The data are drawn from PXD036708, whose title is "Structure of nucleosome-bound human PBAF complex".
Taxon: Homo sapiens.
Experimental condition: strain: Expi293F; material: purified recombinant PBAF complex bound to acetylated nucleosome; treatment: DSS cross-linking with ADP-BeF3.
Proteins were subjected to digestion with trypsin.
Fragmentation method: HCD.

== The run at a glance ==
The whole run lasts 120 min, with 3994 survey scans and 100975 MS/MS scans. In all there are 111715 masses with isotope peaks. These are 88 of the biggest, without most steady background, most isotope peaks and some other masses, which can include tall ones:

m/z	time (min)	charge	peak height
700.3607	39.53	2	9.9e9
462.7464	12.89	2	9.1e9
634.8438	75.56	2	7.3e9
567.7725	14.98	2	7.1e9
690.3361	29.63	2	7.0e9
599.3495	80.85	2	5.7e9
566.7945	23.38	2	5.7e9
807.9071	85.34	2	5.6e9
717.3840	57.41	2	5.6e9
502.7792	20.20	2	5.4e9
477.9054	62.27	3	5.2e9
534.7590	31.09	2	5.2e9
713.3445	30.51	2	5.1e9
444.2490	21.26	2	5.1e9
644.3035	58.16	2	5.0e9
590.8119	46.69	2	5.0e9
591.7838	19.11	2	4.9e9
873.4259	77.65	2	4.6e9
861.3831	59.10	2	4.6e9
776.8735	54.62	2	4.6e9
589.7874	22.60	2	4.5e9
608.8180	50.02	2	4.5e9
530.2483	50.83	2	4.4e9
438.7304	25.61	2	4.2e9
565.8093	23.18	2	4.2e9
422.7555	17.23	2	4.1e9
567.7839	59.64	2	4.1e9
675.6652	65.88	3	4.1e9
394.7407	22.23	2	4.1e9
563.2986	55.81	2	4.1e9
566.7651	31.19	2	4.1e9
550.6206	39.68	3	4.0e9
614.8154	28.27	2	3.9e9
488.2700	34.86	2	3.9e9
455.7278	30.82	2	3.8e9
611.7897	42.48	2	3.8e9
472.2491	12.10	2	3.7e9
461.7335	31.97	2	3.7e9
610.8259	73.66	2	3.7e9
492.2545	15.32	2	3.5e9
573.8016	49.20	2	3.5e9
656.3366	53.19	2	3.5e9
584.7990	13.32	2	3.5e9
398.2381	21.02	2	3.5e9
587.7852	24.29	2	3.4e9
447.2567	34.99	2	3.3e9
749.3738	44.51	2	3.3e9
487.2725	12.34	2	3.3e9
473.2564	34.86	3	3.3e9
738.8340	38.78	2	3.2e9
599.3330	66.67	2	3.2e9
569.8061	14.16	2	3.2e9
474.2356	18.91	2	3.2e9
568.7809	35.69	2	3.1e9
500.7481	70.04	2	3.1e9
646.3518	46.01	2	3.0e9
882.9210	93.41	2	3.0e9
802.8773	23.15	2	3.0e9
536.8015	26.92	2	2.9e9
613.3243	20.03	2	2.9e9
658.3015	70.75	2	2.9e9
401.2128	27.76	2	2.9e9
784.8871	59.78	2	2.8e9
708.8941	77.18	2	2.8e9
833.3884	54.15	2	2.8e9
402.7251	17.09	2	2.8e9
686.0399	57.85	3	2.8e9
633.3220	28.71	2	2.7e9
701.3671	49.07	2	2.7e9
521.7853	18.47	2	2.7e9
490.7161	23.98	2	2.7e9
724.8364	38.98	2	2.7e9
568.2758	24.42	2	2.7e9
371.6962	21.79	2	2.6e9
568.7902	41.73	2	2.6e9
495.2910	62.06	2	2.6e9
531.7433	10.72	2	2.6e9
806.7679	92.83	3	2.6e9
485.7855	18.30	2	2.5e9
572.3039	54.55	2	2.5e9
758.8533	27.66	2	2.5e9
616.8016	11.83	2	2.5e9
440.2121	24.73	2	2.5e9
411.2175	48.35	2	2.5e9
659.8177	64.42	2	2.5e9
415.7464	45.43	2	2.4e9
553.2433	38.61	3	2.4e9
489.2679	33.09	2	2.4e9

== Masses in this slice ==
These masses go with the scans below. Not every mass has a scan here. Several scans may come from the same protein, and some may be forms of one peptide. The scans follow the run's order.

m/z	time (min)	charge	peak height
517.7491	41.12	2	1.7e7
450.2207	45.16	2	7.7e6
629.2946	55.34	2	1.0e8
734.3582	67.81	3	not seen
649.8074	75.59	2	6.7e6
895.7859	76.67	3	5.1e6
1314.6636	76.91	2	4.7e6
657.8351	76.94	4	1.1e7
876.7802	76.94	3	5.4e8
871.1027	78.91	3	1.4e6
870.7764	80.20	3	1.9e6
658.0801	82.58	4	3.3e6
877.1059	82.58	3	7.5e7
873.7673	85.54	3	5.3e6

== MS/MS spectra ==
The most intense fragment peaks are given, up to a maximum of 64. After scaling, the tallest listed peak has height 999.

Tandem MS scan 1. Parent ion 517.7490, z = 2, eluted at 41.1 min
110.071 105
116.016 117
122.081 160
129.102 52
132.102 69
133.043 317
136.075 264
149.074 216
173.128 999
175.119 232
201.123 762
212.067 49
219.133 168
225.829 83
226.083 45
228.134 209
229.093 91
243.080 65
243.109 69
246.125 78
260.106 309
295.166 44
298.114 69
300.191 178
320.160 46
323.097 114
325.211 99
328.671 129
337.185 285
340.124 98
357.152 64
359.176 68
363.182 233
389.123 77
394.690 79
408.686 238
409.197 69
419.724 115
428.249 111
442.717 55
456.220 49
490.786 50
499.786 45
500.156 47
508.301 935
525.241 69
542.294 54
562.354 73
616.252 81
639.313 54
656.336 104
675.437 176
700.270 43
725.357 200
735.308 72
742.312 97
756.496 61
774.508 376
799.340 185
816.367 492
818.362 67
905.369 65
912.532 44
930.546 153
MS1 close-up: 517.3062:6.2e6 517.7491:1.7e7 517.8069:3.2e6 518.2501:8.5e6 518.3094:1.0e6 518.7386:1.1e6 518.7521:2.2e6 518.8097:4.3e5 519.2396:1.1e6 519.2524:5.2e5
Identified fragments:
  219.133 y2+ +LS
  735.308 y6+
  201.123 b2+ +SL
  300.191 b3+ +V
  428.249 b4+ +Q
  542.294 b5+ +N
  656.336 b6+ +N
  816.367 b7+ +C[+57.0215]
  639.313 b6-NH3+
  799.340 b7-NH3+
  173.128 a2+
  357.152 internal-QNN
  389.123 internal-NNC[+57.0215]
  456.220 internal-VQNN
  133.043 immonium C(cam)
Suggested sequence: SLVQNNC[+57.0215]LS, probability 99%

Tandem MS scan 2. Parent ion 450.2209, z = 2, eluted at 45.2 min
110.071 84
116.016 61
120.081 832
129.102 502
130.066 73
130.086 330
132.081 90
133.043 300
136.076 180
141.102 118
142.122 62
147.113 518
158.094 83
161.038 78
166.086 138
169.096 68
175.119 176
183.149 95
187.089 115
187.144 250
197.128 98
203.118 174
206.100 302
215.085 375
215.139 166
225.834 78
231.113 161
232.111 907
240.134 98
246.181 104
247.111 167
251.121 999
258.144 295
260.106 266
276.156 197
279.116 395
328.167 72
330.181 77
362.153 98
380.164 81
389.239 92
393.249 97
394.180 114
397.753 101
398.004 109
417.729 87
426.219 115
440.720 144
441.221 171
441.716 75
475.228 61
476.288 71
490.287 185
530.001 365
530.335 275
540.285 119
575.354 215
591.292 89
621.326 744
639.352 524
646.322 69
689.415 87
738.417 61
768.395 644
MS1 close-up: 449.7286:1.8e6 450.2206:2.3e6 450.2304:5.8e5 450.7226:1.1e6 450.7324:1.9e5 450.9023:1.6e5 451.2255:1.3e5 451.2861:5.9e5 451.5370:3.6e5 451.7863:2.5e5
Identified fragments:
  147.113 y1+ +K
  276.156 y2+ +E
  389.239 y3+ +I
  490.287 y4+ +T
  621.326 y5+ +M
  768.395 y6+ +F
  279.116 b2+ +MF
  129.102 y1-H2O+
  130.086 y1-NH3+
  258.144 y2-H2O+
  251.121 a2+
  441.221 precursor-H2O++
  362.153 internal-FMT-H2O
  380.164 internal-FMT
  120.081 immonium F
Suggested sequence: MFMTIEK, probability 99%

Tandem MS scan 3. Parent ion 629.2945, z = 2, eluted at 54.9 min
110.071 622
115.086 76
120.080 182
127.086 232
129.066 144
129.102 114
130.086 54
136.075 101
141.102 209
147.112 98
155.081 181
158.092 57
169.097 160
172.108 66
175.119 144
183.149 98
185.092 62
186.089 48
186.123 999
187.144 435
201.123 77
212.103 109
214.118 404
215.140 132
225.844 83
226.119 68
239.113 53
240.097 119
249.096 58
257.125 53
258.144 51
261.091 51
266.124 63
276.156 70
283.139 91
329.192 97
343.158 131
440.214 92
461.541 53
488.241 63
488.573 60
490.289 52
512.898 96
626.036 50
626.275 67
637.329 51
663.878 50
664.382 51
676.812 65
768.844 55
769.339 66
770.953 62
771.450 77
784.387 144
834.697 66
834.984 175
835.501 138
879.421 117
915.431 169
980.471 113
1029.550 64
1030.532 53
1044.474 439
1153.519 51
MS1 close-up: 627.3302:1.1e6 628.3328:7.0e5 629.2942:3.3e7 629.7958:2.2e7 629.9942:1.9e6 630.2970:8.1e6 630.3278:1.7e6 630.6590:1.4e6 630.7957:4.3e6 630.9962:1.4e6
Relative to scan 2, this peptide measures about 358.15 Da heavier. The peaks in common include that scan's y1+, y2+ and y4+.
Identified fragments:
  147.112 y1+ +K
  276.156 y2+ +E
  490.289 y4+ +TI
  637.329 y5+ +M[+15.9949]
  784.387 y6+ +F
  915.431 y7+ +M
  1044.474 y8+ +E
  214.118 b2+ +NV
  343.158 b3+ +E
  129.102 y1-H2O+
  130.086 y1-NH3+
  258.144 y2-H2O+
  980.471 y8-CH4SO+
  186.123 a2+
  120.080 immonium F
Suggested sequence: NVEMFM[+15.9949]TIEK, probability 99%

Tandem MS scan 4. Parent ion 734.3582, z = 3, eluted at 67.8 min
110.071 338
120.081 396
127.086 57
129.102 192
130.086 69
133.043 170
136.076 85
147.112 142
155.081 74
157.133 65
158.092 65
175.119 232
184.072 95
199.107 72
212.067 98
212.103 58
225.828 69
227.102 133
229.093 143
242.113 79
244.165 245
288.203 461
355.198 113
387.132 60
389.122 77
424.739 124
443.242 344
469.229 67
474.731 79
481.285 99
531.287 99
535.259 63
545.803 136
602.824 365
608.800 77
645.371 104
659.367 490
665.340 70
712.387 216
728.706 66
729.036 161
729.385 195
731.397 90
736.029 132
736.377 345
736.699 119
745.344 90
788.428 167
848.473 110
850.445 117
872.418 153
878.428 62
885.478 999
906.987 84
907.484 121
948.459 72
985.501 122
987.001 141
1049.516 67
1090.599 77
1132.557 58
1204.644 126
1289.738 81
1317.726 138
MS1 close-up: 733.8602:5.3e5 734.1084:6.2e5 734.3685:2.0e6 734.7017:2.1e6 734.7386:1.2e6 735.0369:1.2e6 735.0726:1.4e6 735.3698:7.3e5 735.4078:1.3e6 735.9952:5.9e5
Identified fragments:
  147.112 y1+ +K
  244.165 y2+ +P
  712.387 y6+
  872.418 y7+ +C[+57.0215]
  985.501 y8+ +L
  850.445 y14++
  906.987 y15++ +L
  987.001 y16++ +C[+57.0215]
  229.093 b2+ +NN
  389.122 b3+ +C[+57.0215]
  745.344 b6+ +LSR
  535.259 b9++ +PNI
  608.800 b10++ +F
  665.340 b11++ +L
  129.102 y1-H2O+
  130.086 y1-NH3+
  355.198 y3-H2O+
  212.067 b2-NH3+
  387.132 internal-C[+57.0215]PE
  469.229 internal-PEIE
  481.285 internal-RPNI
  120.081 immonium F
  133.043 immonium C(cam)
  907.484 y15++ M+1
Suggested sequence: NNC[+57.0215]LSRPNIFLC[+57.0215]PEIEPK, probability 90%

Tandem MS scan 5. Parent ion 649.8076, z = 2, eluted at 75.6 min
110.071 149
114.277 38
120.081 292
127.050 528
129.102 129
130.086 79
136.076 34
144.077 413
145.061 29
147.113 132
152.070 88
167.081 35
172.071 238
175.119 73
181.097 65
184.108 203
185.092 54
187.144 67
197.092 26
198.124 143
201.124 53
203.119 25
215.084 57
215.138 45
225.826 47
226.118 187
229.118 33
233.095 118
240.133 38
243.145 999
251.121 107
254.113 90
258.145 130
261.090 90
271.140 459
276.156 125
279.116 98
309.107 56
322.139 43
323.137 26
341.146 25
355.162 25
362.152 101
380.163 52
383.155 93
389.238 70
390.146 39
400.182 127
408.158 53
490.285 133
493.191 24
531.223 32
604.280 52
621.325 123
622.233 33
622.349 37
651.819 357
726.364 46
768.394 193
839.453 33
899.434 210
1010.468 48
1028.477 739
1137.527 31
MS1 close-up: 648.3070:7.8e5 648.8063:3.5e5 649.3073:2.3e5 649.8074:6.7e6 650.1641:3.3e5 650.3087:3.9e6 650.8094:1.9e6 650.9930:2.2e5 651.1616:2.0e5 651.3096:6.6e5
Compared with scan 3, the neutral mass is about 41.03 Da heavier. Shared peaks include scan 3's y1+, y2+ and y4+.
Identified fragments:
  147.113 y1+ +K
  276.156 y2+ +E
  389.238 y3+ +I
  490.285 y4+ +T
  621.325 y5+ +M
  768.394 y6+ +F
  899.434 y7+ +M
  1028.477 y8+ +E
  172.071 b1+ +[+57.0215]-N
  271.140 b2+ +V
  400.182 b3+ +E
  531.223 b4+ +M
  129.102 y1-H2O+
  130.086 y1-NH3+
  258.145 y2-H2O+
  1010.468 y8-H2O+
  254.113 b2-NH3+
  383.155 b3-NH3+
  144.077 a1+
  243.145 a2+
  187.144 internal-TI-CO
  201.124 internal-VE-CO
  215.084 internal-MT-H2O
  215.138 internal-TI
  229.118 internal-VE
  233.095 internal-MT
  251.121 internal-MF-CO
  261.090 internal-EM
  279.116 internal-MF
  362.152 internal-FMT-H2O
  380.163 internal-FMT
  390.146 internal-EMF-H2O
  408.158 internal-EMF
  120.081 immonium F
Suggested sequence: [+57.0215]-NVEMFMTIEK, probability 80%

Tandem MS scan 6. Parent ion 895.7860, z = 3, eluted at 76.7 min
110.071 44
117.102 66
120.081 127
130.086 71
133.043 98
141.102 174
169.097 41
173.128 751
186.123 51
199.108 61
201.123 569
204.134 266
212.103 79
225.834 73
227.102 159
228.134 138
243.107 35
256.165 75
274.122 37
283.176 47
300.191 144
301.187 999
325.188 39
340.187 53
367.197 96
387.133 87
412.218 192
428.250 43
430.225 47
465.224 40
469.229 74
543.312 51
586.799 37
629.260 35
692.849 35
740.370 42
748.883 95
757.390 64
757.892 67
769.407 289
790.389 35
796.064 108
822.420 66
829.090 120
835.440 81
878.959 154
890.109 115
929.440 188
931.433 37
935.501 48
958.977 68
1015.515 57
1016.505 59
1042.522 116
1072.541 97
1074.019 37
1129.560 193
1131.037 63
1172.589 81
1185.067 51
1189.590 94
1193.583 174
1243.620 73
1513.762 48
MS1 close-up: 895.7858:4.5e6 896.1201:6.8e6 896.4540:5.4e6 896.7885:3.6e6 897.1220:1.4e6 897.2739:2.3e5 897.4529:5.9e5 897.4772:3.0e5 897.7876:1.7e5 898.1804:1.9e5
Identified fragments: none
Suggested sequence: not identified

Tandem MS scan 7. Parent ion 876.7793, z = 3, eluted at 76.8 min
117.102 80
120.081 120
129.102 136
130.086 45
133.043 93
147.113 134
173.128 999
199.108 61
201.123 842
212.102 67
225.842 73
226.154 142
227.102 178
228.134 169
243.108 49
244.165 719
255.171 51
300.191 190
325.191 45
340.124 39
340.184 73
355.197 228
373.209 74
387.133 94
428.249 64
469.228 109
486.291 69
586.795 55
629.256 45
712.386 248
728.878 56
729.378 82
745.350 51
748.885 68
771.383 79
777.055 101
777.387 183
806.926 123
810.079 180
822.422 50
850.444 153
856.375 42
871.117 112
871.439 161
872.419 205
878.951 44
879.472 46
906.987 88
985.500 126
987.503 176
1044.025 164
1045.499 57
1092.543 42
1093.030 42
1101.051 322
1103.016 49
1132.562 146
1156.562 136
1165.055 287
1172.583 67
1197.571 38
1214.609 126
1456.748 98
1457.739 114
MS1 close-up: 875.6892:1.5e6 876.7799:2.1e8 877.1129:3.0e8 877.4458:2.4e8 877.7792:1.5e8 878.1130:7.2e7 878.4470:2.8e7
Compared with scan 4, the neutral mass is about 427.26 Da heavier. Recurring here: scan 4's y1+, y2+, y6+, y7+, y8+, y14++ and y15++. Moved by the same mass, divided by the ion's charge: scan 4's b6+ to 1172.583 (b10+ here), b9++ to 748.885 (b13++ here), b10++ to 822.422 (b14++ here).
Identified fragments:
  147.113 y1+ +K
  244.165 y2+ +P
  373.209 y3+ +E
  486.291 y4+ +I
  712.386 y6+ +PE
  872.419 y7+ +C[+57.0215]
  985.500 y8+ +L
  1132.562 y9+ +F
  1456.748 y12+ +PNI
  728.878 y12++
  806.926 y13++ +R
  850.444 y14++ +S
  906.987 y15++ +L
  1044.025 y17++ +NC[+57.0215]
  1101.051 y18++ +N
  777.055 y19+++ +Q
  1214.609 y20++ +V
  810.079 y20+++
  201.123 b2+ +SL
  300.191 b3+ +V
  428.249 b4+ +Q
  1172.583 b10+
  586.795 b10++
  748.885 b13++ +PNI
  822.422 b14++ +F
  129.102 y1-H2O+
  130.086 y1-NH3+
  226.154 y2-H2O+
  355.197 y3-H2O+
  1156.562 y19-NH3++
  173.128 a2+
  199.108 internal-PE-CO
  212.102 internal-PN
  227.102 internal-PE
  228.134 internal-VQ
  243.108 internal-QN
  340.184 internal-PEI
  387.133 internal-C[+57.0215]PE
  469.228 internal-PEIE
  120.081 immonium F
  133.043 immonium C(cam)
  729.378 y12++ M+1
  777.387 y19+++ M+1
  1457.739 y12+ M+1
Suggested sequence: SLVQNNC[+57.0215]LSRPNIFLC[+57.0215]PEIEPK, probability 99%

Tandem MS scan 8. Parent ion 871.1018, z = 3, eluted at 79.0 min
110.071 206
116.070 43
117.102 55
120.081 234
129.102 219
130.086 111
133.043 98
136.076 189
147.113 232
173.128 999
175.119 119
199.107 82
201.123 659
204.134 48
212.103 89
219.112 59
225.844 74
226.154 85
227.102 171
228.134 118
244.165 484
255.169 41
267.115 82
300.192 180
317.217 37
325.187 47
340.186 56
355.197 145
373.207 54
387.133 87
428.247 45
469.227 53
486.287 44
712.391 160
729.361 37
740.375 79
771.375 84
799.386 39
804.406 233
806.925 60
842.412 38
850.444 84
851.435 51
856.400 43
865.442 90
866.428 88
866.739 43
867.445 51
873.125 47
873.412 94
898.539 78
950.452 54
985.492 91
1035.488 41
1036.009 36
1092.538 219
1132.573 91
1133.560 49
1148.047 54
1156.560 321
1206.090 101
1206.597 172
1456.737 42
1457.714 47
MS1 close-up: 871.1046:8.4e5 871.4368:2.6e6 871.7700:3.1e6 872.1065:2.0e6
Identified fragments:
  147.113 y1+ +K
  244.165 y2+ +P
  373.207 y3+ +E
  486.287 y4+ +I
  712.391 y6+ +PE
  985.492 y8+ +LC[+57.0215]
  1132.573 y9+ +F
  1456.737 y12+ +PNI
  806.925 y13++ +R
  850.444 y14++ +S
  1092.538 y18++
  1156.560 y19++ +Q
  771.375 y19+++
  1206.090 y20++ +V
  201.123 b2+ +SL
  300.192 b3+ +V
  428.247 b4+ +Q
  740.375 b13++
  950.452 b16++ +FLC[+57.0215]
  129.102 y1-H2O+
  130.086 y1-NH3+
  226.154 y2-H2O+
  355.197 y3-H2O+
  1148.047 y19-NH3++
  173.128 a2+
  865.442 precursor-NH3+++
  199.107 internal-PE-CO
  212.103 internal-PN
  227.102 internal-PE
  228.134 internal-VQ
  325.187 internal-PNI
  340.186 internal-PEI
  387.133 internal-C[+57.0215]PE
  469.227 internal-PEIE
  120.081 immonium F
  133.043 immonium C(cam)
  1206.597 y20++ M+1
Suggested sequence: SLVQN[-17.0265]NC[+57.0215]LSRPNIFLC[+57.0215]PEIEPK, probability 35% / SLVQNN[-17.0265]C[+57.0215]LSRPNIFLC[+57.0215]PEIEPK, probability 35%
Localization is not certain.

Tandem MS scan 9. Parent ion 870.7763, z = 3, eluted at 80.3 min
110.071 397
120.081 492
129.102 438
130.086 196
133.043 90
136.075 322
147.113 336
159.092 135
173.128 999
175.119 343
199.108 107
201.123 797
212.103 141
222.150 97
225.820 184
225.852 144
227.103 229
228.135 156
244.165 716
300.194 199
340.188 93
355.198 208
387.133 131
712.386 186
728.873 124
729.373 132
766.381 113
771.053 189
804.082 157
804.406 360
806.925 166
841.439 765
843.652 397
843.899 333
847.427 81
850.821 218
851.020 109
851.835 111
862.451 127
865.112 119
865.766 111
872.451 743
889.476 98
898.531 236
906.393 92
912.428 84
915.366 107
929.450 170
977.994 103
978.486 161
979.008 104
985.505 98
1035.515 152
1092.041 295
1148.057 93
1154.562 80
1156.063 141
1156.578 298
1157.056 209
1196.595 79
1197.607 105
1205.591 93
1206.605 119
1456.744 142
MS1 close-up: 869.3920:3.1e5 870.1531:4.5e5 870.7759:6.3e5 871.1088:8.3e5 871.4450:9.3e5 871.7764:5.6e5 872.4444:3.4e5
Compared with scan 7, the neutral mass is about 18.01 Da lighter. The peaks in common include scan 7's b3+, y1+, y2+, y6+, y8+, y12+, y12++ and y13++. Shifted by that mass, divided by the ion's charge: that scan's b10+ to 1154.562, y14++ to 841.439, y18++ to 1092.041, y19+++ to 771.053, y20++ to 1205.591.
Identified fragments:
  147.113 y1+ +K
  244.165 y2+ +P
  712.386 y6+
  985.505 y8+ +LC[+57.0215]
  1456.744 y12+
  728.873 y12++
  806.925 y13++ +R
  841.439 y14++ +S[-18.0106]
  977.994 y16++ +C[+57.0215]L
  1092.041 y18++ +NN
  1156.063 y19++ +Q
  771.053 y19+++
  1205.591 y20++ +V
  201.123 b2+ +SL
  300.194 b3+ +V
  929.450 b8+
  1154.562 b10+ +S[-18.0106]R
  129.102 y1-H2O+
  130.086 y1-NH3+
  355.198 y3-H2O+
  889.476 y15-NH3++
  1196.595 y20-H2O++
  912.428 b8-NH3+
  804.406 b14-H2O++
  173.128 a2+
  865.112 precursor-NH3+++
  199.108 internal-PE-CO
  212.103 internal-PN
  227.103 internal-PE
  228.135 internal-VQ
  340.188 internal-PEI
  387.133 internal-C[+57.0215]PE
  120.081 immonium F
  133.043 immonium C(cam)
  729.373 y12++ M+1
Suggested sequence: SLVQNNC[+57.0215]LS[-18.0106]RPNIFLC[+57.0215]PEIEPK, probability 90%

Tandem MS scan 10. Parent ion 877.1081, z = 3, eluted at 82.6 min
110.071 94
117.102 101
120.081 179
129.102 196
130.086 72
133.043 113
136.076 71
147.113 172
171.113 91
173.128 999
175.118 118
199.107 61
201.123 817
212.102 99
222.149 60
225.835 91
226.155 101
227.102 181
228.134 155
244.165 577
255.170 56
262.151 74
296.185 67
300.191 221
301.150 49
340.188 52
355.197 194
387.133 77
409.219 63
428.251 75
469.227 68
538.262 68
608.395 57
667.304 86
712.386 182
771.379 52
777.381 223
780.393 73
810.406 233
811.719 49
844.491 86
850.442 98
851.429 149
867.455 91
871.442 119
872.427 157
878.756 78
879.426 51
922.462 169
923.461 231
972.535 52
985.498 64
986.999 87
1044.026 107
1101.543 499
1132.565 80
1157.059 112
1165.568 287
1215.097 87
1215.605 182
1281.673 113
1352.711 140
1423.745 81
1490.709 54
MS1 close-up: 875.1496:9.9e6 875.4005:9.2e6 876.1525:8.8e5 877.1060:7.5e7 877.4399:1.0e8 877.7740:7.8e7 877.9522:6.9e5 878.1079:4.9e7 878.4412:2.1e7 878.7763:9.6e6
Against scan 7, the neutral mass is about 0.99 Da heavier. The peaks in common include scan 7's y1+, y2+, y6+, y7+, y8+, y9+, y14++ and y17++. Moved by the same mass, divided by the ion's charge: scan 7's y18++ to 1101.543, y19+++ to 777.381, y20++ to 1215.097, y20+++ to 810.406.
Identified fragments:
  147.113 y1+ +K
  244.165 y2+ +P
  712.386 y6+
  872.427 y7+ +C[+57.0215]
  985.498 y8+ +L
  1132.565 y9+ +F
  850.442 y14++
  986.999 y16++ +C[+57.0215]L
  1044.026 y17++ +N
  1101.543 y18++ +N[+0.9840]
  1165.568 y19++ +Q
  777.381 y19+++
  1215.097 y20++ +V
  810.406 y20+++
  201.123 b2+ +SL
  300.191 b3+ +V
  428.251 b4+ +Q
  129.102 y1-H2O+
  130.086 y1-NH3+
  226.155 y2-H2O+
  355.197 y3-H2O+
  1157.059 y19-NH3++
  173.128 a2+
  871.442 precursor-NH3+++
  199.107 internal-PE-CO
  212.102 internal-PN
  227.102 internal-PE
  228.134 internal-VQ
  340.188 internal-PEI
  387.133 internal-C[+57.0215]PE
  469.227 internal-PEIE
  120.081 immonium F
  133.043 immonium C(cam)
  1215.605 y20++ M+1
Suggested sequence: SLVQN[+0.9840]NC[+57.0215]LSRPNIFLC[+57.0215]PEIEPK, probability 90% / SLVQNN[+0.9840]C[+57.0215]LSRPNIFLC[+57.0215]PEIEPK, probability 10%
Localization is not certain.

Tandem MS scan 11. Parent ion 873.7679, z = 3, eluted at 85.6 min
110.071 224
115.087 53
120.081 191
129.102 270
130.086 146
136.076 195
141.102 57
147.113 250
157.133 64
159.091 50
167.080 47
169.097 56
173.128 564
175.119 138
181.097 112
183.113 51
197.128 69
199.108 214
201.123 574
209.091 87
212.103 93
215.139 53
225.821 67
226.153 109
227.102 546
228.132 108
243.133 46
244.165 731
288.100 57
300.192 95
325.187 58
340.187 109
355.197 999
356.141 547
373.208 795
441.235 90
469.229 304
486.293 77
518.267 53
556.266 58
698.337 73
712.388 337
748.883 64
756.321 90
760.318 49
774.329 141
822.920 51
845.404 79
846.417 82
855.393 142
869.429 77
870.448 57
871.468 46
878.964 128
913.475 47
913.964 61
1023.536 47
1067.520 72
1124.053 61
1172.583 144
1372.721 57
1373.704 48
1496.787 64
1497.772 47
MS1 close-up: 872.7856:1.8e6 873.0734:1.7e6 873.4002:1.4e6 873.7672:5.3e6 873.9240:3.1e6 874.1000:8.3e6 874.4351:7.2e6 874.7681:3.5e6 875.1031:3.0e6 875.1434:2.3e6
Identified fragments:
  147.113 y1+ +K
  244.165 y2+ +P
  373.208 y3+ +E
  486.293 y4+ +I
  712.388 y6+ +PE
  201.123 b2+ +SL
  300.192 b3+ +V
  1172.583 b10+
  748.883 b13++ +PNI
  878.964 b15++ +FL
  1124.053 b19++
  129.102 y1-H2O+
  130.086 y1-NH3+
  226.153 y2-H2O+
  355.197 y3-H2O+
  183.113 b2-H2O+
  870.448 b15-NH3++
  173.128 a2+
  199.108 internal-PE-CO
  209.091 internal-PE-H2O
  212.103 internal-PN
  215.139 internal-EI-CO
  227.102 internal-PE
  228.132 internal-VQ
  243.133 internal-EI
  325.187 internal-PNI
  340.187 internal-PEI
  469.229 internal-PEIE
  120.081 immonium F
Suggested sequence: SLVQNNC[+57.0215]LSRPNIFLC[+47.9847]PEIEPK, probability 40%

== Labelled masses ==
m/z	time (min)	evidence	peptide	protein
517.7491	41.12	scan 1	SLVQNNC[+57.0215]LS	SMARCC2
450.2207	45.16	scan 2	MFMTIEK	SMARCC2
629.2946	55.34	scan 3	NVEMFM[+15.9949]TIEK	SMARCC2
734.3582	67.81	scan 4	NNC[+57.0215]LSRPNIFLC[+57.0215]PEIEPK	SMARCC2
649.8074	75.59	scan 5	[+57.0215]-NVEMFMTIEK (uncertain)	SMARCC2, if the peptide is right
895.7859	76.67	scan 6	unlabelled	-
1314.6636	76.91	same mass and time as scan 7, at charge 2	SLVQNNC[+57.0215]LSRPNIFLC[+57.0215]PEIEPK	SMARCC2
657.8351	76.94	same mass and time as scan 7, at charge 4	SLVQNNC[+57.0215]LSRPNIFLC[+57.0215]PEIEPK	SMARCC2
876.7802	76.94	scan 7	SLVQNNC[+57.0215]LSRPNIFLC[+57.0215]PEIEPK	SMARCC2
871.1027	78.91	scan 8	SLVQN[-17.0265]NC[+57.0215]LSRPNIFLC[+57.0215]PEIEPK (only a guess)	SMARCC2, if the peptide is right
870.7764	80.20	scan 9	SLVQNNC[+57.0215]LS[-18.0106]RPNIFLC[+57.0215]PEIEPK	SMARCC2
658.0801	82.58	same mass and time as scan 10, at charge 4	SLVQN[+0.9840]NC[+57.0215]LSRPNIFLC[+57.0215]PEIEPK (site uncertain)	SMARCC2
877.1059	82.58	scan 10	SLVQN[+0.9840]NC[+57.0215]LSRPNIFLC[+57.0215]PEIEPK (site uncertain)	SMARCC2
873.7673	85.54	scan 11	SLVQNNC[+57.0215]LSRPNIFLC[+47.9847]PEIEPK (only a guess)	SMARCC2, if the peptide is right

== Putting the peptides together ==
- Scans 1, 2, 3, 4, 7, 9 and 10: 5 peptides of SWI/SNF complex subunit SMARCC2 (SMARCC2, Q8TAQ2). These scans cover residues 120-151 of its 1214 residues. Scans 5, 8 and 11 may belong here too.